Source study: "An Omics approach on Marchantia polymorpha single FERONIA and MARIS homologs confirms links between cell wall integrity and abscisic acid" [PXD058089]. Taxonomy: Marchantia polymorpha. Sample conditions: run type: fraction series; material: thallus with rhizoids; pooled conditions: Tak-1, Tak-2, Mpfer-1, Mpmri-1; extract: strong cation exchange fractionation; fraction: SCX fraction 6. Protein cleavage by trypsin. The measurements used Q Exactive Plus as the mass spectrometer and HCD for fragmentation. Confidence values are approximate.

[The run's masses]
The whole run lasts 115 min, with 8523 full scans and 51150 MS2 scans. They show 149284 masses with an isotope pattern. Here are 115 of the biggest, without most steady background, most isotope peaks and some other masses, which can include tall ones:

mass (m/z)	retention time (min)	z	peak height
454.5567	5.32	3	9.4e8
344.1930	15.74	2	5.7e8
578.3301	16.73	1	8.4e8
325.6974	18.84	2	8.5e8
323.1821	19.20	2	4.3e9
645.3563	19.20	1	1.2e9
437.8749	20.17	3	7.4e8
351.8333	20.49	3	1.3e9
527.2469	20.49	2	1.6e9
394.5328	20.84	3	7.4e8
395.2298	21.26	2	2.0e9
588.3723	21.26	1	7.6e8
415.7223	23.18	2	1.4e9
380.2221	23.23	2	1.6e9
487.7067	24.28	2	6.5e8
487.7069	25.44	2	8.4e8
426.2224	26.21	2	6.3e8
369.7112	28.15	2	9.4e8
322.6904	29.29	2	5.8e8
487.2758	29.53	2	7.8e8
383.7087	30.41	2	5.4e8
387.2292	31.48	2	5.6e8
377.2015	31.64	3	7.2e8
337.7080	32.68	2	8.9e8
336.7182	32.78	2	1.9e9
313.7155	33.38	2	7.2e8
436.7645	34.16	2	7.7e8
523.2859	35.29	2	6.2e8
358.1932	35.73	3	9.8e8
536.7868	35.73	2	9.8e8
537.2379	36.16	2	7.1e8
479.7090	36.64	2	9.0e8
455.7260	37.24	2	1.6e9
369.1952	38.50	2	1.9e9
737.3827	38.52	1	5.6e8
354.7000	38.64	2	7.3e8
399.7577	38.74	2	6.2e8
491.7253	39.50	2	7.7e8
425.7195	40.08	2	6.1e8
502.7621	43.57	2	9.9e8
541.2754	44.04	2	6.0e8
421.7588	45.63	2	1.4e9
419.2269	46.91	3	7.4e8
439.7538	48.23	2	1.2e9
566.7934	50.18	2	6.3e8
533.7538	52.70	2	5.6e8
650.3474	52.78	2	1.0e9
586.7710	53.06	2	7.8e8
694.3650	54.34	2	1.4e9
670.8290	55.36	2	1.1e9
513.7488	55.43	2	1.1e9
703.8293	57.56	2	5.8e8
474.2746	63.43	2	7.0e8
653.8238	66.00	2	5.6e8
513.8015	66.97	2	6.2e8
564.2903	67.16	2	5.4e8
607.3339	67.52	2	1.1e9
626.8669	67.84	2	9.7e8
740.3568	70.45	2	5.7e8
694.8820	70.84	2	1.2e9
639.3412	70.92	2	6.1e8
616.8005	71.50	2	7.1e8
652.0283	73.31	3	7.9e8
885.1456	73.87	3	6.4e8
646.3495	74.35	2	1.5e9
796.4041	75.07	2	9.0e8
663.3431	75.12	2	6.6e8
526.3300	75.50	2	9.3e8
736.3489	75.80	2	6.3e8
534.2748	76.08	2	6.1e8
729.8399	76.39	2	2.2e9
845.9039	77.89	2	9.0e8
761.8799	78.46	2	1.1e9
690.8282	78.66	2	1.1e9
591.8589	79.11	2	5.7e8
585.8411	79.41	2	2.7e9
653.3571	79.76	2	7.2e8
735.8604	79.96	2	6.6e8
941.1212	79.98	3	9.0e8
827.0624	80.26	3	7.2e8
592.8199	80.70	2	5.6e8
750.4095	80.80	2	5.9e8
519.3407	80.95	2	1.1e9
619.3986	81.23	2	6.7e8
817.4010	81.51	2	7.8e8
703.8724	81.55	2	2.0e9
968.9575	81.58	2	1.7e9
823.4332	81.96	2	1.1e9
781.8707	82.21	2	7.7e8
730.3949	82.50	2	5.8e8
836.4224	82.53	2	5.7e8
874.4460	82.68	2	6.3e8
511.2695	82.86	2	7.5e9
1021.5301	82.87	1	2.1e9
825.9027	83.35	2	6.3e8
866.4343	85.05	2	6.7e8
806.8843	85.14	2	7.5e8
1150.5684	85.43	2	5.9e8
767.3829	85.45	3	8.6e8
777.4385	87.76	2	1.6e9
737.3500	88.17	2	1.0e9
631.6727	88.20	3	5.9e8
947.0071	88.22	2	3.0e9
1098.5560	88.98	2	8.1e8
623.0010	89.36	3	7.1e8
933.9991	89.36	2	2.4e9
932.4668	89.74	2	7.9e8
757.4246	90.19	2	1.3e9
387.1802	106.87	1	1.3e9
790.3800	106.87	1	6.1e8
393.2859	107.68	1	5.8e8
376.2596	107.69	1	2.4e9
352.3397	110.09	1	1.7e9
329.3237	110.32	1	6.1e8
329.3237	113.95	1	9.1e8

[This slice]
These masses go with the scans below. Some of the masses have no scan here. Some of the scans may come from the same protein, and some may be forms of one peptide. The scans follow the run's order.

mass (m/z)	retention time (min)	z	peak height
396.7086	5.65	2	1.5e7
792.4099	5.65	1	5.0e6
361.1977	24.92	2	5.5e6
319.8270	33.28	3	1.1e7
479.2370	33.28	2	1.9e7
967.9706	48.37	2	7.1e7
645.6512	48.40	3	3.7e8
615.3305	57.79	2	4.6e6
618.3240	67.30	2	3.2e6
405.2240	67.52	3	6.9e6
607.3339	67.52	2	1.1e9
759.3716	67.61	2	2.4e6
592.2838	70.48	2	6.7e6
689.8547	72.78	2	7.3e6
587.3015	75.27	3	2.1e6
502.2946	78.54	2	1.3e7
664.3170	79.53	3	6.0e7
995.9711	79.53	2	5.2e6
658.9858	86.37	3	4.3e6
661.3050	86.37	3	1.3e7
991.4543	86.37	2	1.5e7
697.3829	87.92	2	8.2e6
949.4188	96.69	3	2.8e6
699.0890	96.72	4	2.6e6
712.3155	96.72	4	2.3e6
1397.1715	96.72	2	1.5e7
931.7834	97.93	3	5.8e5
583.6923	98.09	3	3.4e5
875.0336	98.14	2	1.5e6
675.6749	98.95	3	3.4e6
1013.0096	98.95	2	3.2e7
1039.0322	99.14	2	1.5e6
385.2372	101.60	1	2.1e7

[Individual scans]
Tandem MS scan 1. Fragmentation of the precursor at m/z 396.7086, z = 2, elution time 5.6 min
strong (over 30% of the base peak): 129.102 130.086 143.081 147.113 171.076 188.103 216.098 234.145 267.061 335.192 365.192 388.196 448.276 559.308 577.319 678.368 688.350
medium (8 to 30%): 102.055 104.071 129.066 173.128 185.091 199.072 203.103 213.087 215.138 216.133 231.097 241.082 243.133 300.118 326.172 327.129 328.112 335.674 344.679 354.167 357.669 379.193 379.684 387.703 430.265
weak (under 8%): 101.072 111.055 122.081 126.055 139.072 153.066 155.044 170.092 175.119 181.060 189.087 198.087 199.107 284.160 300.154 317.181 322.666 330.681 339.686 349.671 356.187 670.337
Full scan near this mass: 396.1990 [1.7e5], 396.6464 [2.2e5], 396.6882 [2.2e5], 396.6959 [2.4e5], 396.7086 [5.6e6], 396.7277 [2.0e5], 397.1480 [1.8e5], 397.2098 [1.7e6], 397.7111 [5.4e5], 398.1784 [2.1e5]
Sequence: NTELTSK [99%]
Source protein: Carbonic anhydrase (Mp_6g07320, A0AAF6BPH0)
Fragment matches: 102.055 = immonium E, 129.102 = y1-H2O, 130.086 = y1-NH3, 147.113 = y1, 171.076 = TS-H2O internal, 188.103 = a2, 189.087 = TS internal, 198.087 = b2-H2O, 199.072 = b2-NH3, 203.103 = TE-CO internal, 213.087 = TE-H2O internal, 215.138 = LT internal, 216.098 = b2, 216.133 = y2-H2O, 231.097 = TE internal, 234.145 = y2, 243.133 = EL internal, 317.181 = y3-H2O, 327.129 = b3-H2O, 328.112 = b3-NH3, 330.681 = y6-H2O^2, 335.192 = y3, 339.686 = y6^2, 387.703 = precursor-H2O^2, 388.196 = precursor-NH3^2, 430.265 = y4-H2O, 448.276 = y4, 559.308 = y5-H2O, 577.319 = y5, 678.368 = y6

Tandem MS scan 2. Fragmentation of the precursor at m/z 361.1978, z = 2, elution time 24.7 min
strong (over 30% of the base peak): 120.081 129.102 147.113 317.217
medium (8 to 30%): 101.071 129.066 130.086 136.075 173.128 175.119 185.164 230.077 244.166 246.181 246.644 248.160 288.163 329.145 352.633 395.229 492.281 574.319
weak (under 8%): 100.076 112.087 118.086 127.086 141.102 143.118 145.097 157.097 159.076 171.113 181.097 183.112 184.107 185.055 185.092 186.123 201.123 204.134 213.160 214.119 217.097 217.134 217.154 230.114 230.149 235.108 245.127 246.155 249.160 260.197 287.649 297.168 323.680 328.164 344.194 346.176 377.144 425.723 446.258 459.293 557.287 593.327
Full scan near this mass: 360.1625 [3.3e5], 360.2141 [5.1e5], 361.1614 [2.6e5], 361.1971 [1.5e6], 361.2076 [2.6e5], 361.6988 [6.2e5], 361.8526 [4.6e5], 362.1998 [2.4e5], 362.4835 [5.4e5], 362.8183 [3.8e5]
Sequence: GATPFTK [65%] / something unlisted [35%]
Source protein: 4-coumarate--CoA ligase (AXG93_1513s1030, A0A176W9L3), if the peptide is right
Fragment matches: 101.071 = a2, 120.081 = immonium F, 129.066 = b2, 129.102 = y1-H2O, 130.086 = y1-NH3, 147.113 = y1, 217.134 = PF-CO internal, 230.114 = b3, 230.149 = y2-H2O, 245.127 = PF internal, 246.644 = y4^2, 248.160 = y2, 288.163 = y5-H2O^2, 297.168 = y5^2, 323.680 = y6-H2O^2, 328.164 = TPF-H2O internal, 346.176 = TPF internal, 395.229 = y3, 492.281 = y4, 593.327 = y5

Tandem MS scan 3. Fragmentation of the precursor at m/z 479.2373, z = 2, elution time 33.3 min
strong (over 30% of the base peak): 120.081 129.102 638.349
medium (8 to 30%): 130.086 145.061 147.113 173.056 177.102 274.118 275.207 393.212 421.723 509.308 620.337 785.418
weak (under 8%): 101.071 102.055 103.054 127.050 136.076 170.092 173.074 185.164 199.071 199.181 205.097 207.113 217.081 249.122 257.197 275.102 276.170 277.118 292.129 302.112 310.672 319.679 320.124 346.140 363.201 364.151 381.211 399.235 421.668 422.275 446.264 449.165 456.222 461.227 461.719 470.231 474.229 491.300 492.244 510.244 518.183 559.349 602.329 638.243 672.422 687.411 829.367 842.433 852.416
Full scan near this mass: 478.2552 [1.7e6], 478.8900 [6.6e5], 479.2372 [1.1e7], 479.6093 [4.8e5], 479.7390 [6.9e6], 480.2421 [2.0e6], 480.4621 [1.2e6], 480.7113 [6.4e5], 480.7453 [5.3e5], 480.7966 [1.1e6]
Sequence: N(deam)GFESFKK [99%]
Source protein: Carbonic anhydrase (Mp_6g07320, A0AAF6BPH0)
Fragment matches: 102.055 = immonium E, 120.081 = immonium F, 129.102 = y1-H2O, 130.086 = y1-NH3, 145.061 = a2, 147.113 = y1, 173.056 = b2, 177.102 = GF-CO internal, 199.071 = ES-H2O internal, 205.097 = GF internal, 217.081 = ES internal, 249.122 = FE-CO internal, 257.197 = y2-H2O, 275.207 = y2, 276.170 = FK internal, 277.118 = FE internal, 292.129 = a3, 302.112 = b3-H2O, 310.672 = y5-H2O^2, 319.679 = y5^2, 320.124 = b3, 346.140 = FES-H2O internal, 363.201 = SFK internal, 364.151 = FES internal, 393.212 = y6^2, 421.723 = y7^2, 422.275 = y3, 449.165 = b4, 470.231 = precursor-H2O^2, 491.300 = y4-H2O, 492.244 = ESFK internal, 509.308 = y4, 518.183 = b5-H2O, 620.337 = y5-H2O, 638.349 = y5, 785.418 = y6, 842.433 = y7

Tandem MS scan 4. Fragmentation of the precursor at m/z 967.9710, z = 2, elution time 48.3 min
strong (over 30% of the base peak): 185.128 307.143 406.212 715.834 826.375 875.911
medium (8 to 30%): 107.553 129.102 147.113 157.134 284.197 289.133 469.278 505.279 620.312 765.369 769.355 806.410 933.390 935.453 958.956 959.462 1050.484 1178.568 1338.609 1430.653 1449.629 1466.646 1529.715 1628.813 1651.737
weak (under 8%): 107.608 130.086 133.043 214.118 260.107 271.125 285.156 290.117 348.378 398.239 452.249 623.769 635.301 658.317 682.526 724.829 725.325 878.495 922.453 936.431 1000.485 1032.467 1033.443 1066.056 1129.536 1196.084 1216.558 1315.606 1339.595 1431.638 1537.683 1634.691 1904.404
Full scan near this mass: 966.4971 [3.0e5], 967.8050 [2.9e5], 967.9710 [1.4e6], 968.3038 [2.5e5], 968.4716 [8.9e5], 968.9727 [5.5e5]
Sequence: AIVNAQC(cam)KDESVDVVC(cam)K [99%]
Source protein: Carbonic anhydrase (Mp_6g07320, A0AAF6BPH0)
Fragment matches: 129.102 = y1-H2O, 130.086 = y1-NH3, 133.043 = immonium C(cam), 147.113 = y1, 157.134 = a2, 185.128 = b2, 214.118 = VN internal, 260.107 = VC(cam) internal, 284.197 = b3, 285.156 = VNA internal, 289.133 = y2-H2O, 290.117 = y2-NH3, 307.143 = y2, 398.239 = b4, 406.212 = y3, 452.249 = b5-NH3, 469.278 = b5, 505.279 = y4, 620.312 = y5, 658.317 = b12^2, 715.834 = b13^2, 724.829 = y12-H2O^2, 725.325 = y12-NH3^2, 765.369 = b14^2, 769.355 = y13^2, 806.410 = y7, 826.375 = y14^2, 875.911 = y15^2, 935.453 = y8, 958.956 = precursor-H2O^2, 959.462 = precursor-NH3^2, 1000.485 = b9, 1032.467 = y9-H2O, 1033.443 = y9-NH3, 1050.484 = y9, 1129.536 = b10, 1178.568 = y10, 1216.558 = b11, 1315.606 = b12, 1338.609 = y11, 1430.653 = b13, 1449.629 = y12-NH3, 1466.646 = y12, 1529.715 = b14, 1537.683 = y13, 1628.813 = b15, 1634.691 = y14-NH3, 1651.737 = y14

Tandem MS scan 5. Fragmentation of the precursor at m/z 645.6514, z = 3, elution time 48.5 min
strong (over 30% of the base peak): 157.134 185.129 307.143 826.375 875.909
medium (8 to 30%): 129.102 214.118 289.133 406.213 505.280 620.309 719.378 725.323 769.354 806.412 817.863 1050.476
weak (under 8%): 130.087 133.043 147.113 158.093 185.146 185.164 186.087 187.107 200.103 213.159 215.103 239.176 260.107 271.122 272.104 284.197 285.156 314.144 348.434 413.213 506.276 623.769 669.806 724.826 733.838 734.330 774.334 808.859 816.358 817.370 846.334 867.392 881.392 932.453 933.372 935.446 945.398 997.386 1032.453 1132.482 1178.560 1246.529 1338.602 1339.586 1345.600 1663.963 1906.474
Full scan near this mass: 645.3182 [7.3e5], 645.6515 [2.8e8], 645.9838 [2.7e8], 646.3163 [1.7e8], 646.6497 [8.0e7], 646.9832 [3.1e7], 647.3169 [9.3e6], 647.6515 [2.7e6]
Same neutral mass as scan 4, in a different charge state and at about the same time. Shared peaks include scan 4's y7, y8, y9, y10, y11, y13^2, y14^2 and y15^2.
Sequence: AIVNAQC(cam)KDESVDVVC(cam)K [99%]
Source protein: Carbonic anhydrase (Mp_6g07320, A0AAF6BPH0)
Fragment matches: 129.102 = y1-H2O, 130.087 = y1-NH3, 133.043 = immonium C(cam), 147.113 = y1, 157.134 = a2, 158.093 = NA-CO internal, 185.129 = b2, 185.164 = IV-CO internal, 186.087 = NA internal, 187.107 = SV internal, 200.103 = AQ internal, 213.159 = IV internal, 214.118 = VN internal, 215.103 = VD internal, 260.107 = VC(cam) internal, 284.197 = b3, 285.156 = VNA internal, 289.133 = y2-H2O, 307.143 = y2, 314.144 = NAQ internal, 406.213 = y3, 413.213 = VNAQ internal, 505.280 = y4, 620.309 = y5, 669.806 = y11^2, 719.378 = y6, 724.826 = y12-H2O^2, 725.323 = y12-NH3^2, 733.838 = y12^2, 769.354 = y13^2, 806.412 = y7, 817.370 = y14-H2O^2, 817.863 = y14-NH3^2, 826.375 = y14^2, 867.392 = y15-NH3^2, 875.909 = y15^2, 932.453 = y16^2, 935.446 = y8, 1050.476 = y9, 1178.560 = y10, 1338.602 = y11

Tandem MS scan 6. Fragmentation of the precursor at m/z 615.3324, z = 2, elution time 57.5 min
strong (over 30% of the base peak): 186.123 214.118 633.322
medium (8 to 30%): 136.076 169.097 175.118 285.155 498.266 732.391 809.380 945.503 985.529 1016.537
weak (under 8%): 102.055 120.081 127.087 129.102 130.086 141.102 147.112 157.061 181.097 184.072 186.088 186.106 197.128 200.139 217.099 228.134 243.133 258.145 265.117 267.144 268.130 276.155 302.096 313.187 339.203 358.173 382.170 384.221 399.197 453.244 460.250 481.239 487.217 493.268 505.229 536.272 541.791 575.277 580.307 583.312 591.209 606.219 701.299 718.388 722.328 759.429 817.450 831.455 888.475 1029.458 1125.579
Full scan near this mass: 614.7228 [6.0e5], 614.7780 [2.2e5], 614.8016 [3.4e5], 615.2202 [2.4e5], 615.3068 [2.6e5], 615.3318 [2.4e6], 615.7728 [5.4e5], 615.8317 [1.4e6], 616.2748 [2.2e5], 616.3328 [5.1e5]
Sequence: NVANVVPP(ox)FEK [70%] / something unlisted [30%]
Source protein: Carbonic anhydrase (Mp_6g07320, A0AAF6BPH0), if the peptide is right
Fragment matches: 102.055 = immonium E, 120.081 = immonium F, 129.102 = y1-H2O, 130.086 = y1-NH3, 147.112 = y1, 186.088 = AN internal, 186.123 = a2, 197.128 = VP internal, 214.118 = b2, 258.145 = y2-H2O, 267.144 = b3-H2O, 268.130 = b3-NH3, 276.155 = y2, 285.155 = b3, 313.187 = NVV internal, 358.173 = PP(ox)F internal, 382.170 = b4-NH3, 384.221 = VANV internal, 399.197 = b4, 481.239 = b5-NH3, 487.217 = PP(ox)FE internal, 498.266 = b5, 536.272 = y4, 580.307 = b6-NH3, 633.322 = y5, 732.391 = y6, 831.455 = y7, 945.503 = y8, 1016.537 = y9

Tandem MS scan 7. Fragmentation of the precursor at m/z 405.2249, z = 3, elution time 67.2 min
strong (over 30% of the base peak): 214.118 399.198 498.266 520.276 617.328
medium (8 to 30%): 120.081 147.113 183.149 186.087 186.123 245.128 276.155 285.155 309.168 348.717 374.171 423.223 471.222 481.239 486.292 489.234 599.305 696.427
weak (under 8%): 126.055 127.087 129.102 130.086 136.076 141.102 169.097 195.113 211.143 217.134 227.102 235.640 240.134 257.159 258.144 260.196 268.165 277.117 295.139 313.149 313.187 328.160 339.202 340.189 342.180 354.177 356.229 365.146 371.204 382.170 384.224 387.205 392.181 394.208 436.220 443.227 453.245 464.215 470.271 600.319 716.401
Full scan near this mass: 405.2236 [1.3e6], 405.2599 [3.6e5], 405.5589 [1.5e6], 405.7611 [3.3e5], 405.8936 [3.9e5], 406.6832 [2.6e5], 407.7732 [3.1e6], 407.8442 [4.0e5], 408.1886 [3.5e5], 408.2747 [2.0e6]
Sequence: NVANVVPPFEK [99%]
Source protein: Carbonic anhydrase (Mp_6g07320, A0AAF6BPH0)
Fragment matches: 120.081 = immonium F, 129.102 = y1-H2O, 130.086 = y1-NH3, 147.113 = y1, 186.087 = AN internal, 186.123 = a2, 195.113 = PP internal, 214.118 = b2, 217.134 = PF-CO internal, 245.128 = PF internal, 257.159 = a3, 258.144 = y2-H2O, 276.155 = y2, 277.117 = FE internal, 285.155 = b3, 309.168 = y5^2, 313.187 = NVV internal, 342.180 = PPF internal, 371.204 = a4, 374.171 = PFE internal, 382.170 = b4-NH3, 384.224 = VANV internal, 399.198 = b4, 423.223 = y3, 470.271 = a5, 471.222 = PPFE internal, 481.239 = b5-NH3, 498.266 = b5, 520.276 = y4, 617.328 = y5, 716.401 = y6

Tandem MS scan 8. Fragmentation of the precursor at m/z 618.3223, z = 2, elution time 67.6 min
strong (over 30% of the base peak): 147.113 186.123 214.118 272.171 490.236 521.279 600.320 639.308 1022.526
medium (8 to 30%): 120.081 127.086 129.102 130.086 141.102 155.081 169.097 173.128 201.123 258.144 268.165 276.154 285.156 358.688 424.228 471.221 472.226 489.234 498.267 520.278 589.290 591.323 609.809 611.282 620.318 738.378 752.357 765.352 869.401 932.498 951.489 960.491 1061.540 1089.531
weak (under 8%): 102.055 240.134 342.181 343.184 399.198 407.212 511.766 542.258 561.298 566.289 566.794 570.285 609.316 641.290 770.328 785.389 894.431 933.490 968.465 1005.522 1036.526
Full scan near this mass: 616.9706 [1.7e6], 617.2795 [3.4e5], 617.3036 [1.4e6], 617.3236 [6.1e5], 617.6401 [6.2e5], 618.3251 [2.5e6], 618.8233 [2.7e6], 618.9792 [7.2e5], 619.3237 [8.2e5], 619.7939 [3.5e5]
Sequence: no peptide assigned

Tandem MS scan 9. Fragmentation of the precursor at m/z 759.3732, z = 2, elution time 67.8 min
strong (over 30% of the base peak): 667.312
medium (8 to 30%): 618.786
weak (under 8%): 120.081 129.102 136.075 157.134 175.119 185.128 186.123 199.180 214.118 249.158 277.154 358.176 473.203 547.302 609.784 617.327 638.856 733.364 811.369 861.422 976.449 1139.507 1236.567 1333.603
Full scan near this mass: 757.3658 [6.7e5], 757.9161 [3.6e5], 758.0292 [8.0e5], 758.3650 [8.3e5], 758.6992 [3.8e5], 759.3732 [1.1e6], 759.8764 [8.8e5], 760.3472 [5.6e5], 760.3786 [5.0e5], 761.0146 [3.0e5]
Sequence: ALPPYDQGEIC(cam)VR [99%]
Source protein: 4-coumarate--CoA ligase (AXG93_1513s1030, A0A176W9L3)
Fragment matches: 136.075 = immonium Y, 157.134 = a2, 175.119 = y1, 185.128 = b2, 358.176 = PPY internal, 473.203 = PPYD internal, 547.302 = y4, 609.784 = y10-H2O^2, 618.786 = y10^2, 667.312 = y11^2, 733.364 = y6, 861.422 = y7, 976.449 = y8, 1139.507 = y9, 1236.567 = y10

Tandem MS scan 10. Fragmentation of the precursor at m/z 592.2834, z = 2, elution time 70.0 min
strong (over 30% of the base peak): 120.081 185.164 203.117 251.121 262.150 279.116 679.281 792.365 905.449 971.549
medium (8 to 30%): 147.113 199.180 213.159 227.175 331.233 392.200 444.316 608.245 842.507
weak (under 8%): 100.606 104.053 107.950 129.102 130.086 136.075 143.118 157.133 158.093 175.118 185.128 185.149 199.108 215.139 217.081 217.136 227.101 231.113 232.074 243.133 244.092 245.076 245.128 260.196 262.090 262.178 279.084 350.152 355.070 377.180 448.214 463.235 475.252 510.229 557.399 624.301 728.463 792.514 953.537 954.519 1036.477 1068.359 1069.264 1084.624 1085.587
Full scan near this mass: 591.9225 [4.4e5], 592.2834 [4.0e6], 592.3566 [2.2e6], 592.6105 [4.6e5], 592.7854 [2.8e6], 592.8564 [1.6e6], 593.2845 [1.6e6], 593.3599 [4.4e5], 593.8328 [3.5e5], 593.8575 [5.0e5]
Sequence: FMIIAC(cam)ADSR [99%]
Source protein: Carbonic anhydrase (Mp_6g07320, A0AAF6BPH0)
Fragment matches: 104.053 = immonium M, 120.081 = immonium F, 157.133 = IA-CO internal, 158.093 = y1-NH3, 175.118 = y1, 185.128 = IA internal, 199.180 = II-CO internal, 227.175 = II internal, 232.074 = AC(cam) internal, 251.121 = a2, 262.150 = y2, 279.116 = b2, 377.180 = y3, 392.200 = b3, 448.214 = y4, 608.245 = y5, 679.281 = y6, 792.365 = y7, 905.449 = y8
Probable co-eluting peptide: VLENGNIIALK [z=2] - 147.113 = y1, 213.159 = b2, 260.196 = y2, 331.233 = y3, 444.316 = y4, 557.399 = y5, 728.463 = y7, 842.507 = y8, 971.549 = y9

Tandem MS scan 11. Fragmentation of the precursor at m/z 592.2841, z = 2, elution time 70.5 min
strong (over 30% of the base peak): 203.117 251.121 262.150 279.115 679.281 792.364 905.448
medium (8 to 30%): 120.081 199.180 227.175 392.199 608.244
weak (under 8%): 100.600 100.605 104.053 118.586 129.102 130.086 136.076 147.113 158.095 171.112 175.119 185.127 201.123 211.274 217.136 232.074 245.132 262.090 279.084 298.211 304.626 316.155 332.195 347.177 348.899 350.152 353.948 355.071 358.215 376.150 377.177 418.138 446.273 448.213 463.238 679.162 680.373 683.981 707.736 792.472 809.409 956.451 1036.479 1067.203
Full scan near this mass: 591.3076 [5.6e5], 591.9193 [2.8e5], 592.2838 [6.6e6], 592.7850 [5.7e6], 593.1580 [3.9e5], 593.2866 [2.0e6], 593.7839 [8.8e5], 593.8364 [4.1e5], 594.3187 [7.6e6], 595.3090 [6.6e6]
Same precursor as scan 10. Shared peaks include that scan's y1, y2, y3, y4, y5, y6, y7 and y8.
Sequence: FMIIAC(cam)ADSR [99%]
Source protein: Carbonic anhydrase (Mp_6g07320, A0AAF6BPH0)
Fragment matches: 104.053 = immonium M, 120.081 = immonium F, 175.119 = y1, 185.127 = IA internal, 199.180 = II-CO internal, 217.136 = MI-CO internal, 227.175 = II internal, 232.074 = AC(cam) internal, 245.132 = MI internal, 251.121 = a2, 262.150 = y2, 279.115 = b2, 298.211 = IIA internal, 304.626 = y5^2, 358.215 = MII internal, 377.177 = y3, 392.199 = b3, 418.138 = AC(cam)AD internal, 448.213 = y4, 608.244 = y5, 679.281 = y6, 792.364 = y7, 905.448 = y8, 1036.479 = y9

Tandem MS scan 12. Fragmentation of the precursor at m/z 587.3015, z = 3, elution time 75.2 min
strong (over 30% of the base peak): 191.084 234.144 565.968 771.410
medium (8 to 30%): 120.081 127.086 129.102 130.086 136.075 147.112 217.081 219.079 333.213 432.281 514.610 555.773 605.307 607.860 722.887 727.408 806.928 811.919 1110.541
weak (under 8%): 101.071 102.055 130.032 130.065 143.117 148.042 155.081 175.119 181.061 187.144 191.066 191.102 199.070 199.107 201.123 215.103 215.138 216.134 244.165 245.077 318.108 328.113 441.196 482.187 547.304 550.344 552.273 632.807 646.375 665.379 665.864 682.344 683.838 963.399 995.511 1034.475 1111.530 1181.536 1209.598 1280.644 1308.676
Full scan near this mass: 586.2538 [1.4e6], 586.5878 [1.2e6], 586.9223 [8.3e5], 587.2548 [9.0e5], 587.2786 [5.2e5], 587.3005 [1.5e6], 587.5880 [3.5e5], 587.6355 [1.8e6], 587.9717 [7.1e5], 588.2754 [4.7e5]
Sequence: M(ox)APDDDRLALVDVVSK [99%]
Source protein: 4-coumarate--CoA ligase (AXG93_1513s1030, A0A176W9L3)
Fragment matches: 129.102 = y1-H2O, 130.086 = y1-NH3, 147.112 = y1, 155.081 = b2-CH4SO, 191.084 = a2, 215.103 = VD internal, 216.134 = y2-H2O, 219.079 = b2, 234.144 = y2, 328.113 = PDD internal, 333.213 = y3, 432.281 = y4, 482.187 = b5-CH4SO, 514.610 = y14^3, 547.304 = y5, 550.344 = y10^2, 565.968 = precursor-CH4SO^3, 607.860 = y11^2, 646.375 = y6, 722.887 = y13^2, 771.410 = y14^2, 806.928 = y15^2

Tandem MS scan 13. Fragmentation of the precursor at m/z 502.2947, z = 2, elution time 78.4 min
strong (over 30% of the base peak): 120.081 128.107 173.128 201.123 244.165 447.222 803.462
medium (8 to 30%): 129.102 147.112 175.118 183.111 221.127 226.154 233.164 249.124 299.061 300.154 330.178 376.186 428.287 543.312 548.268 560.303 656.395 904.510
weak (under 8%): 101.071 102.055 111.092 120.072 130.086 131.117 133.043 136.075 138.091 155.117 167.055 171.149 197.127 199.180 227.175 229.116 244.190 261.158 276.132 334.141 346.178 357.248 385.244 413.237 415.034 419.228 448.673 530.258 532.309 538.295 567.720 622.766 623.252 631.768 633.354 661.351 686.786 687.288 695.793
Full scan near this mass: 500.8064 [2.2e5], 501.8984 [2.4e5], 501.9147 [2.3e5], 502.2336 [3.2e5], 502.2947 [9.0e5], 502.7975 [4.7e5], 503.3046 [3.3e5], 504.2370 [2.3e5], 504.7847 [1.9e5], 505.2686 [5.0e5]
Sequence: VTFIDAIPK [99%]
Source protein: 4-coumarate--CoA ligase (AXG93_1513s1030, A0A176W9L3)
Fragment matches: 120.081 = immonium F, 129.102 = y1-H2O, 130.086 = y1-NH3, 147.112 = y1, 173.128 = a2, 183.111 = b2-H2O, 201.123 = b2, 221.127 = TF-CO internal, 226.154 = y2-H2O, 229.116 = ID internal, 233.164 = FI-CO internal, 244.165 = y2, 249.124 = TF internal, 261.158 = FI internal, 300.154 = IDA internal, 330.178 = b3-H2O, 357.248 = y3, 376.186 = FID internal, 413.237 = IDAI internal, 428.287 = y4, 447.222 = FIDA internal, 543.312 = y5, 656.395 = y6, 803.462 = y7, 904.510 = y8

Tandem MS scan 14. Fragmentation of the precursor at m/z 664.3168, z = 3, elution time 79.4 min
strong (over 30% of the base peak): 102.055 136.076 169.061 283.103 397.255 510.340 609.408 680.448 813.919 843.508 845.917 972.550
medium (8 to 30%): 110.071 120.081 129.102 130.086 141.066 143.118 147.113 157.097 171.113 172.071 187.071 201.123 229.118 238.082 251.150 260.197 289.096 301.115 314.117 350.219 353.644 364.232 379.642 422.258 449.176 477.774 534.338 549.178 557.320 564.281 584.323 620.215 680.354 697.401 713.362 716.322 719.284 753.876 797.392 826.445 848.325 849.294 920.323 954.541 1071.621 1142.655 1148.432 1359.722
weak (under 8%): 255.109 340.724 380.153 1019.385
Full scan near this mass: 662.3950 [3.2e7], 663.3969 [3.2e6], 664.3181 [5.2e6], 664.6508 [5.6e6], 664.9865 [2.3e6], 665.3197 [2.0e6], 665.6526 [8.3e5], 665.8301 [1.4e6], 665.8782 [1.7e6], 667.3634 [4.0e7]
Sequence: EGNPSM(ox)GC(cam)AVEYAVLHLK [99%]
Source protein: Carbonic anhydrase (Mp_6g07320, A0AAF6BPH0)
Fragment matches: 102.055 = a1, 110.071 = immonium H, 129.102 = y1-H2O, 130.086 = y1-NH3, 136.076 = immonium Y, 143.118 = AV-CO internal, 147.113 = y1, 169.061 = b2-H2O, 171.113 = AV internal, 172.071 = GN internal, 187.071 = b2, 201.123 = VE-CO internal, 229.118 = VE internal, 251.150 = LH internal, 260.197 = y2, 283.103 = b3-H2O, 289.096 = GC(cam)A internal, 301.115 = b3, 340.724 = y6^2, 350.219 = VLH internal, 364.232 = LHL internal, 380.153 = b4-H2O, 397.255 = y3, 422.258 = y7^2, 477.774 = y8-H2O^2, 510.340 = y4, 549.178 = PSM(ox)GC(cam) internal, 564.281 = y15^3, 609.408 = y5, 620.215 = PSM(ox)GC(cam)A internal, 680.354 = y12^2, 680.448 = y6, 753.876 = y13^2, 797.392 = y14^2, 813.919 = y15-CH4SO^2, 843.508 = y7, 845.917 = y15^2, 849.294 = b8, 920.323 = b9, 954.541 = y8-H2O, 972.550 = y8, 1019.385 = b10, 1071.621 = y9, 1142.655 = y10, 1148.432 = b11

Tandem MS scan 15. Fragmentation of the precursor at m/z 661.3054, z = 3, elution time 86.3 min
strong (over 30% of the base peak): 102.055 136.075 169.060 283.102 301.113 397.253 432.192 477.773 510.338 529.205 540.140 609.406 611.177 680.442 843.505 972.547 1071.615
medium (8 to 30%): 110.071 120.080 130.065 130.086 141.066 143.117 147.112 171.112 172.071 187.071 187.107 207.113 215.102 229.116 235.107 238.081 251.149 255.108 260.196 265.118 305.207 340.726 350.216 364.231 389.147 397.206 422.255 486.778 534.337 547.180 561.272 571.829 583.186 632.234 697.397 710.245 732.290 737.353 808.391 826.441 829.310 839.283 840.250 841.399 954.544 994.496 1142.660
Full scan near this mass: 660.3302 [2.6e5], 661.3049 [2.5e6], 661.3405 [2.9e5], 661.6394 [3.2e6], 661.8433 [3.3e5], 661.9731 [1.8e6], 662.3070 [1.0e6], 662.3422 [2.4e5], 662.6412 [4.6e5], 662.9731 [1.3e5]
Against scan 14, this peptide measures about 9.03 Da lighter. Shared peaks include scan 14's y5, y6, y6^2, y7, y7^2, y8, y9 and y10. Moved by the same mass, divided by the ion's charge: that scan's b8 to 840.250, y15^2 to 841.399.
Sequence: EGNPSM(ox)GC(triox)AVEYAVLHLK [85%] / something unlisted [15%]
Source protein: Carbonic anhydrase (Mp_6g07320, A0AAF6BPH0)
Fragment matches: 102.055 = a1, 110.071 = immonium H, 130.086 = y1-NH3, 136.075 = immonium Y, 143.117 = AV-CO internal, 147.112 = y1, 169.060 = b2-H2O, 171.112 = AV internal, 172.071 = GN internal, 187.071 = b2, 207.113 = YA-CO internal, 229.116 = VE internal, 235.107 = YA internal, 251.149 = LH internal, 260.196 = y2, 283.102 = b3-H2O, 301.113 = b3, 305.207 = y5^2, 340.726 = y6^2, 350.216 = VLH internal, 364.231 = LHL internal, 389.147 = PSM(ox)G internal, 397.253 = y3, 422.255 = y7^2, 477.773 = y8-H2O^2, 486.778 = y8^2, 510.338 = y4, 540.140 = PSM(ox)GC(triox) internal, 571.829 = y10^2, 609.406 = y5, 611.177 = PSM(ox)GC(triox)A internal, 632.234 = b6, 680.442 = y6, 840.250 = b8, 841.399 = y15^2, 843.505 = y7, 954.544 = y8-H2O, 972.547 = y8, 1071.615 = y9, 1142.660 = y10

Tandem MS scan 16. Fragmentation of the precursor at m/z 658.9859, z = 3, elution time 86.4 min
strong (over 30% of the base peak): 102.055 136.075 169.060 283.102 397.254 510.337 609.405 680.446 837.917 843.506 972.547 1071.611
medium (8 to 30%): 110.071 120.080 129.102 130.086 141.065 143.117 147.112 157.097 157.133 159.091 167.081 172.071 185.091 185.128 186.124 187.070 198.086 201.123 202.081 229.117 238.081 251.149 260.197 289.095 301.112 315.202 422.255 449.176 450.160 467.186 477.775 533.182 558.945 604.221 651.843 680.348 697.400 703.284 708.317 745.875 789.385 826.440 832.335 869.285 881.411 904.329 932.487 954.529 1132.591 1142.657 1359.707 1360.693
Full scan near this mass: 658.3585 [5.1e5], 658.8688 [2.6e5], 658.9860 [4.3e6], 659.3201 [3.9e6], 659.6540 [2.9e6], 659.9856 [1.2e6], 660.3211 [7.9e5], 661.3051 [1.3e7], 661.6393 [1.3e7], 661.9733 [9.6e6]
Relative to scan 14, this peptide measures about 15.99 Da lighter. The peaks in common include scan 14's y5, y6, y7, y7^2, y8, y9, y10 and y12^2. Shifted by that mass, divided by the ion's charge: scan 14's b9 to 904.329, y13^2 to 745.875, y14^2 to 789.385, y15^2 to 837.917, y15^3 to 558.945.
Sequence: EGNPSMGC(cam)AVEYAVLHLK [99%]
Source protein: Carbonic anhydrase (Mp_6g07320, A0AAF6BPH0)
Fragment matches: 102.055 = a1, 110.071 = immonium H, 129.102 = y1-H2O, 130.086 = y1-NH3, 136.075 = immonium Y, 147.112 = y1, 157.097 = PS-CO internal, 167.081 = PS-H2O internal, 169.060 = b2-H2O, 172.071 = GN internal, 185.091 = PS internal, 187.070 = b2, 201.123 = VE-CO internal, 229.117 = VE internal, 251.149 = LH internal, 260.197 = y2, 283.102 = b3-H2O, 289.095 = GC(cam)A internal, 301.112 = b3, 397.254 = y3, 422.255 = y7^2, 467.186 = b5-H2O, 477.775 = y8-H2O^2, 510.337 = y4, 533.182 = PSMGC(cam) internal, 558.945 = y15^3, 604.221 = PSMGC(cam)A internal, 609.405 = y5, 651.843 = y11^2, 680.348 = y12^2, 680.446 = y6, 745.875 = y13^2, 789.385 = y14^2, 837.917 = y15^2, 843.506 = y7, 904.329 = b9, 954.529 = y8-H2O, 972.547 = y8, 1071.611 = y9, 1142.657 = y10, 1359.707 = y12

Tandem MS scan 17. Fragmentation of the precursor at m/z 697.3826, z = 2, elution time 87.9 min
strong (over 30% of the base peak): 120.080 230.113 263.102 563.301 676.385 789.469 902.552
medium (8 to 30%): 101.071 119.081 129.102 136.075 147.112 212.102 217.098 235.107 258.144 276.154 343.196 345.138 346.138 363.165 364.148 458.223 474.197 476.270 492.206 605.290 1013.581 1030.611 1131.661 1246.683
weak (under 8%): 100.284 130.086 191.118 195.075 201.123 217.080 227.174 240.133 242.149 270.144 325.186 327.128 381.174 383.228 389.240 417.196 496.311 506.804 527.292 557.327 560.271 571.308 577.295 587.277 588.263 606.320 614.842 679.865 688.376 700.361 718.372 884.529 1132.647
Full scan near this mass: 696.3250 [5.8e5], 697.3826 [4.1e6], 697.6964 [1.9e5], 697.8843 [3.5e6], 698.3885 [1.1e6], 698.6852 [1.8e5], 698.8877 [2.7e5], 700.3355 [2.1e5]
Sequence: FDTQLLLSSIEK [99%]
Source protein: 4-coumarate--CoA ligase (AXG93_1513s1030, A0A176W9L3)
Fragment matches: 101.071 = immonium Q, 120.080 = immonium F, 129.102 = y1-H2O, 130.086 = y1-NH3, 147.112 = y1, 201.123 = LS internal, 212.102 = TQ-H2O internal, 217.080 = DT internal, 227.174 = LL internal, 230.113 = TQ internal, 235.107 = a2, 242.149 = QL internal, 258.144 = y2-H2O, 263.102 = b2, 276.154 = y2, 325.186 = TQL-H2O internal, 327.128 = DTQ-H2O internal, 343.196 = TQL internal, 345.138 = DTQ internal, 346.138 = b3-H2O, 364.148 = b3, 389.240 = y3, 417.196 = SSIE internal, 458.223 = DTQL internal, 474.197 = b4-H2O, 476.270 = y4, 492.206 = b4, 506.804 = y9-H2O^2, 557.327 = y10-H2O^2, 563.301 = y5, 577.295 = a5, 587.277 = b5-H2O, 588.263 = b5-NH3, 605.290 = b5, 614.842 = y11-H2O^2, 676.385 = y6, 688.376 = precursor-H2O^2, 700.361 = b6-H2O, 718.372 = b6, 789.469 = y7, 902.552 = y8, 1013.581 = y9-NH3, 1030.611 = y9, 1131.661 = y10, 1246.683 = y11

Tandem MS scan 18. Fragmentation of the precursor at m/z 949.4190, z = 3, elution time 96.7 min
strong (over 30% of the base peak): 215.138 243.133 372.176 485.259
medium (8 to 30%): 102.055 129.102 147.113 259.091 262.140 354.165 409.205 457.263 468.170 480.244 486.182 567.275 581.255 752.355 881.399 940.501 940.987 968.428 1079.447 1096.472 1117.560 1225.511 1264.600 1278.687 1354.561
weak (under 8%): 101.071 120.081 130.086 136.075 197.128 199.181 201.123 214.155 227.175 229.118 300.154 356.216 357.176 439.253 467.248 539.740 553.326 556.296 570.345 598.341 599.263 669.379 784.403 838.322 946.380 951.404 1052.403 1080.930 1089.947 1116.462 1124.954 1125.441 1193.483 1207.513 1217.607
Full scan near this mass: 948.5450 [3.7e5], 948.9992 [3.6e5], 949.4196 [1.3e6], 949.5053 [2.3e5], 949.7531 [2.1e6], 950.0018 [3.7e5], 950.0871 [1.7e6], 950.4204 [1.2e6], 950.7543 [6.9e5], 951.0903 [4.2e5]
Sequence: LEELLADLENLSVEEQSEGQSAFDK with an iron(III) ion in place of three protons (+52.911 Da) (unlocalised) [90%]
Source protein: Carbonic anhydrase (Mp_6g07320, A0AAF6BPH0)
Fragment matches: 101.071 = immonium Q, 102.055 = immonium E, 120.081 = immonium F, 129.102 = y1-H2O, 130.086 = y1-NH3, 147.113 = y1, 199.181 = LL-CO internal, 201.123 = LS internal, 215.138 = a2, 227.175 = LL internal, 229.118 = DL internal, 243.133 = b2, 259.091 = EE internal, 262.140 = y2, 300.154 = LAD internal, 354.165 = b3-H2O, 356.216 = ELL internal, 372.176 = b3, 409.205 = y3, 457.263 = a4, 467.248 = b4-H2O, 480.244 = y4, 485.259 = b4, 539.740 = y10-H2O^2, 567.275 = y5, 570.345 = a5, 598.341 = b5, 669.379 = b6, 752.355 = y7, 784.403 = b7, 881.399 = y8, 951.404 = y9-NH3, 968.428 = y9, 1079.447 = b9, 1080.930 = y19-NH3^2, 1124.954 = y20^2, 1193.483 = b10, 1207.513 = y11-H2O, 1354.561 = y12

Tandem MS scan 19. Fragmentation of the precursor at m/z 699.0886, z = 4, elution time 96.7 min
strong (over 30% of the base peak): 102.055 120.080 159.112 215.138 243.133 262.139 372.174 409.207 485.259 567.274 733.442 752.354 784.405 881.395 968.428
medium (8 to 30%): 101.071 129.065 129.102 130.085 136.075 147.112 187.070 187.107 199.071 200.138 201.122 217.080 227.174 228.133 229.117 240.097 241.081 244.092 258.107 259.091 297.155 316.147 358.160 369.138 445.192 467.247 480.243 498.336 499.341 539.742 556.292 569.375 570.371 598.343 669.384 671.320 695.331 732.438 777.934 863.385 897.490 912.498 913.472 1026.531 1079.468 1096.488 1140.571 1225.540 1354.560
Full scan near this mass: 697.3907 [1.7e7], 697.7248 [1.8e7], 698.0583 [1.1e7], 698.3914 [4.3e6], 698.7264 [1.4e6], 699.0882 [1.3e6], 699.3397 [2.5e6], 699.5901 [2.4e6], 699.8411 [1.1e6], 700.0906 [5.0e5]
Compared with scan 18, this peptide measures about 52.91 Da lighter. The peaks in common include that scan's y2, y3, y4, y5, y7, y8, y9 and y12. Shifted by that mass: scan 18's b9 to 1026.531, b10 to 1140.571.
Sequence: LEELLADLENLSVEEQSEGQSAFDK [99%]
Source protein: Carbonic anhydrase (Mp_6g07320, A0AAF6BPH0)
Fragment matches: 101.071 = immonium Q, 102.055 = immonium E, 120.080 = immonium F, 129.102 = y1-H2O, 130.085 = y1-NH3, 147.112 = y1, 159.112 = SV-CO internal, 187.070 = AD internal, 187.107 = SV internal, 199.071 = SE-H2O internal, 200.138 = NL-CO internal, 201.122 = LS internal, 215.138 = a2, 217.080 = SE internal, 227.174 = LL internal, 228.133 = NL internal, 229.117 = DL internal, 240.097 = EQ-H2O internal, 241.081 = EE-H2O internal, 243.133 = b2, 244.092 = EN internal, 258.107 = EQ internal, 259.091 = EE internal, 262.139 = y2, 316.147 = SVE internal, 358.160 = DLE internal, 372.174 = b3, 409.207 = y3, 445.192 = SVEE internal, 467.247 = b4-H2O, 480.243 = y4, 485.259 = b4, 539.742 = y10-H2O^2, 567.274 = y5, 598.343 = b5, 669.384 = b6, 695.331 = y6, 752.354 = y7, 784.405 = b7, 863.385 = y8-H2O, 881.395 = y8, 897.490 = b8, 968.428 = y9, 1026.531 = b9, 1079.468 = y10-NH3, 1096.488 = y10, 1140.571 = b10, 1354.560 = y12

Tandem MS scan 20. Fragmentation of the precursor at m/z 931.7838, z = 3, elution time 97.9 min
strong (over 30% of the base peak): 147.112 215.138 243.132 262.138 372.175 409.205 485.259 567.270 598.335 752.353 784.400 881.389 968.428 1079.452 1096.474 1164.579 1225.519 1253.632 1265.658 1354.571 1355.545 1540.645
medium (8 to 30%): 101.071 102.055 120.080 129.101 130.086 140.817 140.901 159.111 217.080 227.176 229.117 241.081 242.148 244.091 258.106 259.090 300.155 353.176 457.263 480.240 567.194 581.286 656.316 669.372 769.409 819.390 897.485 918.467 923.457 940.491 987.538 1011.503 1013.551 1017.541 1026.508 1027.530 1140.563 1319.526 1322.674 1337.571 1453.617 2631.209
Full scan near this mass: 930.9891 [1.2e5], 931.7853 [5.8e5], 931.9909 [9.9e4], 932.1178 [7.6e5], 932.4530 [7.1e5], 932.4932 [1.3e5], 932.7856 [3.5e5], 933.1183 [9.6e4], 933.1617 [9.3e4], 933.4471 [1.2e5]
The same neutral mass as scan 19, in a different charge state. The peaks in common include that scan's y3, y4, y5, y7, y8, y9, y10 and y12.
Sequence: LEELLADLENLSVEEQSEGQSAFDK [99%]
Source protein: Carbonic anhydrase (Mp_6g07320, A0AAF6BPH0)
Fragment matches: 101.071 = immonium Q, 102.055 = immonium E, 120.080 = immonium F, 129.101 = y1-H2O, 130.086 = y1-NH3, 147.112 = y1, 215.138 = a2, 217.080 = SE internal, 229.117 = DL internal, 241.081 = EE-H2O internal, 243.132 = b2, 244.091 = EN internal, 258.106 = EQ internal, 259.090 = EE internal, 262.138 = y2, 300.155 = LAD internal, 372.175 = b3, 409.205 = y3, 457.263 = a4, 480.240 = y4, 485.259 = b4, 567.270 = y5, 598.335 = b5, 669.372 = b6, 752.353 = y7, 784.400 = b7, 881.389 = y8, 897.485 = b8, 968.428 = y9, 1026.508 = b9, 1079.452 = y10-NH3, 1096.474 = y10, 1140.563 = b10, 1225.519 = y11, 1253.632 = b11, 1322.674 = b12-H2O, 1354.571 = y12, 1453.617 = y13, 1540.645 = y14

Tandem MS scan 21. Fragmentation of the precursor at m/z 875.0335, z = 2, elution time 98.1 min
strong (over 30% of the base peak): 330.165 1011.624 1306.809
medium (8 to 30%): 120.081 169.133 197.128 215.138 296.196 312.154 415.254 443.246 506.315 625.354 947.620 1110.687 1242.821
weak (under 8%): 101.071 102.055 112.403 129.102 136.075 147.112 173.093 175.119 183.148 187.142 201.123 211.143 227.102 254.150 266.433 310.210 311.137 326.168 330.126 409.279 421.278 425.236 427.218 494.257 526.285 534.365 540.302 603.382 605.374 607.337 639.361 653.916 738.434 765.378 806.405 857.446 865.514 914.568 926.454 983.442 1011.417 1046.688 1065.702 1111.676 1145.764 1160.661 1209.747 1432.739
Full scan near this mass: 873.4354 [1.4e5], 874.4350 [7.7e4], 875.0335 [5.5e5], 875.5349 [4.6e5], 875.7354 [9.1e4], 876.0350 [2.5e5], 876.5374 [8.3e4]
Sequence: ITDLPVVPPIIIM(ox)LAK [99%]
Source protein: 4-coumarate--CoA ligase (AXG93_1513s1030, A0A176W9L3)
Fragment matches: 129.102 = y1-H2O, 147.112 = y1, 183.148 = LP-CO internal, 187.142 = a2, 197.128 = b2-H2O, 201.123 = y2-NH3, 211.143 = LP internal, 215.138 = b2, 296.196 = PVV internal, 310.210 = LPV internal, 312.154 = b3-H2O, 326.168 = DLP internal, 330.165 = b3, 409.279 = LPVV internal, 415.254 = a4, 421.278 = PPII internal, 425.236 = b4-H2O, 427.218 = TDLP internal, 443.246 = b4, 506.315 = y9^2, 534.365 = PPIII internal, 540.302 = b5, 603.382 = PVVPPI internal, 605.374 = y11^2, 639.361 = b6, 653.916 = y12^2, 738.434 = b7, 914.568 = y8, 947.620 = y9-CH4SO, 1011.624 = y9, 1046.688 = y10-CH4SO, 1110.687 = y10, 1145.764 = y11-CH4SO, 1209.747 = y11, 1306.809 = y12

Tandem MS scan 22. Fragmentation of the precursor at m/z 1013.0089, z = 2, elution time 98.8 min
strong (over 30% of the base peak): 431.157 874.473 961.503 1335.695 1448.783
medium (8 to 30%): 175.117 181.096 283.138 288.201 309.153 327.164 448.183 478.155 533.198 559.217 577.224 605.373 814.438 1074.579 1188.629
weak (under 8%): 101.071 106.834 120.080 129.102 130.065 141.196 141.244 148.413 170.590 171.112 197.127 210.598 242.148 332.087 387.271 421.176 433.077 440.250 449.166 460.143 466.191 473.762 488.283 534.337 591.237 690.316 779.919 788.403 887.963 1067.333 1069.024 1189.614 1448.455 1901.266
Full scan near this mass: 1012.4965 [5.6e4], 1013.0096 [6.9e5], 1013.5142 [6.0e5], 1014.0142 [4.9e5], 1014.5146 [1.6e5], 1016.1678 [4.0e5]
Sequence: VC(triox)PTQIFNLSPGDAFVIR [85%] / something unlisted [15%]
Source protein: Carbonic anhydrase (Mp_6g07320, A0AAF6BPH0)
Fragment matches: 101.071 = immonium Q, 120.080 = immonium F, 175.117 = y1, 242.148 = QI internal, 288.201 = y2, 309.153 = PTQ-H2O internal, 327.164 = PTQ internal, 387.271 = y3, 421.176 = a4, 431.157 = b4-H2O, 440.250 = PTQI internal, 449.166 = b4, 478.155 = C(triox)PTQ internal, 488.283 = IFNL internal, 534.337 = y4, 559.217 = b5-H2O, 577.224 = b5, 605.373 = y5, 779.919 = y14-H2O^2, 874.473 = y8, 887.963 = y16^2, 961.503 = y9, 1074.579 = y10, 1188.629 = y11, 1335.695 = y12, 1448.783 = y13

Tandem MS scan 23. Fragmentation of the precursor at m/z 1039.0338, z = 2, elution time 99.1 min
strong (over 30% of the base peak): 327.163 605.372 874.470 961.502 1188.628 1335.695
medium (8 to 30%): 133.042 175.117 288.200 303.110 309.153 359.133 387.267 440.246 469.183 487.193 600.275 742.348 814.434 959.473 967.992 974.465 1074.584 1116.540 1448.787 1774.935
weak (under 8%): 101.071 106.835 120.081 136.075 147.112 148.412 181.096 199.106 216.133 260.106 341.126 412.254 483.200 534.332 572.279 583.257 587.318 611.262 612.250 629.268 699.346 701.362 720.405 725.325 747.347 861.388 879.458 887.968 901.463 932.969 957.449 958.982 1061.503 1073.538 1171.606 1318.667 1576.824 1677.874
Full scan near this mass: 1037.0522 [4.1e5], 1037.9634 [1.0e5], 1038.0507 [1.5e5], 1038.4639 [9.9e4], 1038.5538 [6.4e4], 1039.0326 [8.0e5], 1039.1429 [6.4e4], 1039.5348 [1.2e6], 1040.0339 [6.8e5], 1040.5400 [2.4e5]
Against scan 22, this peptide measures about 52.05 Da heavier. Shared peaks include that scan's y5, y8, y9, y10, y11, y12, y13 and y16^2. Shifted by that mass: scan 22's b5 to 629.268.
Sequence: (carb)-VC(cam)PTQIFNLSPGDAFVIR [75%] / something unlisted [25%]
Source protein: Carbonic anhydrase (Mp_6g07320, A0AAF6BPH0), if the peptide is right
Fragment matches: 101.071 = immonium Q, 120.081 = immonium F, 133.042 = immonium C(cam), 175.117 = y1, 181.096 = PT-H2O internal, 199.106 = PT internal, 288.200 = y2, 303.110 = b2, 309.153 = PTQ-H2O internal, 327.163 = PTQ internal, 341.126 = C(cam)PT-H2O internal, 359.133 = C(cam)PT internal, 387.267 = y3, 440.246 = PTQI internal, 483.200 = b4-H2O, 487.193 = C(cam)PTQ internal, 534.332 = y4, 587.318 = PTQIF internal, 605.372 = y5, 611.262 = b5-H2O, 629.268 = b5, 720.405 = y6, 725.325 = b6-NH3, 742.348 = b6, 874.470 = y8, 879.458 = y16-NH3^2, 887.968 = y16^2, 958.982 = y17-H2O^2, 959.473 = y17-NH3^2, 961.502 = y9, 967.992 = y17^2, 1074.584 = y10, 1116.540 = b9, 1171.606 = y11-NH3, 1188.628 = y11, 1318.667 = y12-NH3, 1335.695 = y12, 1448.787 = y13, 1576.824 = y14, 1677.874 = y15, 1774.935 = y16

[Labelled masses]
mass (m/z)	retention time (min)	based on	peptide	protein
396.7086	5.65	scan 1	NTELTSK	Carbonic anhydrase (A0AAF6BPH0)
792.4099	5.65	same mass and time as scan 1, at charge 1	NTELTSK	Carbonic anhydrase (A0AAF6BPH0)
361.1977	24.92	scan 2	GATPFTK (uncertain)	4-coumarate--CoA ligase (A0A176W9L3), if the peptide is right
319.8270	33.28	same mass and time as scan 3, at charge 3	N(deam)GFESFKK	Carbonic anhydrase (A0AAF6BPH0)
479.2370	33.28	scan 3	N(deam)GFESFKK	Carbonic anhydrase (A0AAF6BPH0)
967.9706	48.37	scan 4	AIVNAQC(cam)KDESVDVVC(cam)K	Carbonic anhydrase (A0AAF6BPH0)
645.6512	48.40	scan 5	AIVNAQC(cam)KDESVDVVC(cam)K	Carbonic anhydrase (A0AAF6BPH0)
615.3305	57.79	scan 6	NVANVVPP(ox)FEK (uncertain)	Carbonic anhydrase (A0AAF6BPH0), if the peptide is right
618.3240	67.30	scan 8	no label	-
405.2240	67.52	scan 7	NVANVVPPFEK	Carbonic anhydrase (A0AAF6BPH0)
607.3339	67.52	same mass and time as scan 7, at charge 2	NVANVVPPFEK	Carbonic anhydrase (A0AAF6BPH0)
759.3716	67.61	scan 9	ALPPYDQGEIC(cam)VR	4-coumarate--CoA ligase (A0A176W9L3)
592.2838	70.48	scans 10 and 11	FMIIAC(cam)ADSR	Carbonic anhydrase (A0AAF6BPH0)
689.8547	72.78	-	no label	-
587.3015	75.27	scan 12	M(ox)APDDDRLALVDVVSK	4-coumarate--CoA ligase (A0A176W9L3)
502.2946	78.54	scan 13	VTFIDAIPK	4-coumarate--CoA ligase (A0A176W9L3)
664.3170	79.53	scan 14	EGNPSM(ox)GC(cam)AVEYAVLHLK	Carbonic anhydrase (A0AAF6BPH0)
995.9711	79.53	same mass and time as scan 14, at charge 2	EGNPSM(ox)GC(cam)AVEYAVLHLK	Carbonic anhydrase (A0AAF6BPH0)
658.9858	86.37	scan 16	EGNPSMGC(cam)AVEYAVLHLK	Carbonic anhydrase (A0AAF6BPH0)
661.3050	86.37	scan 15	EGNPSM(ox)GC(triox)AVEYAVLHLK	Carbonic anhydrase (A0AAF6BPH0)
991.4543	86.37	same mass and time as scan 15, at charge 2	EGNPSM(ox)GC(triox)AVEYAVLHLK	Carbonic anhydrase (A0AAF6BPH0)
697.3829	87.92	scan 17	FDTQLLLSSIEK	4-coumarate--CoA ligase (A0A176W9L3)
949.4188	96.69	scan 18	LEELLADLENLSVEEQSEGQSAFDK + an iron(III) ion in place of three protons (+52.911 Da) (site open)	Carbonic anhydrase (A0AAF6BPH0)
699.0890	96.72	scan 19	LEELLADLENLSVEEQSEGQSAFDK	Carbonic anhydrase (A0AAF6BPH0)
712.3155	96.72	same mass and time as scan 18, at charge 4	LEELLADLENLSVEEQSEGQSAFDK and an iron(III) ion in place of three protons (+52.911 Da), position not fixed by the fragments	Carbonic anhydrase (A0AAF6BPH0)
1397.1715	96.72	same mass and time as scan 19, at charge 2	LEELLADLENLSVEEQSEGQSAFDK	Carbonic anhydrase (A0AAF6BPH0)
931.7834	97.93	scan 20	LEELLADLENLSVEEQSEGQSAFDK	Carbonic anhydrase (A0AAF6BPH0)
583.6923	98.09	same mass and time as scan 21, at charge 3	ITDLPVVPPIIIM(ox)LAK	4-coumarate--CoA ligase (A0A176W9L3)
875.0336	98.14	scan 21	ITDLPVVPPIIIM(ox)LAK	4-coumarate--CoA ligase (A0A176W9L3)
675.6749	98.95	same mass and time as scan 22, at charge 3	VC(triox)PTQIFNLSPGDAFVIR	Carbonic anhydrase (A0AAF6BPH0)
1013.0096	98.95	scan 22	VC(triox)PTQIFNLSPGDAFVIR	Carbonic anhydrase (A0AAF6BPH0)
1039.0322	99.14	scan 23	(carb)-VC(cam)PTQIFNLSPGDAFVIR (uncertain)	Carbonic anhydrase (A0AAF6BPH0), if the peptide is right
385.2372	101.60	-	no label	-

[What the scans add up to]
- Scans 1, 3, 4, 5, 7, 10, 11, 14, 15, 16, 18, 19, 20 and 22: 8 peptides of Carbonic anhydrase (Mp_6g07320, A0AAF6BPH0). These scans cover residues 30-54, 57-64, 70-76, 85-141 and 186-202 of its 254 residues. Scans 6 and 23 may belong here too.
- Scans 9, 12, 13, 17 and 21: 5 peptides of 4-coumarate--CoA ligase (AXG93_1513s1030, A0A176W9L3). These scans cover residues 50-65, 275-286, 289-304, 390-402 and 523-531 of its 552 residues. Scan 2 may belong here too.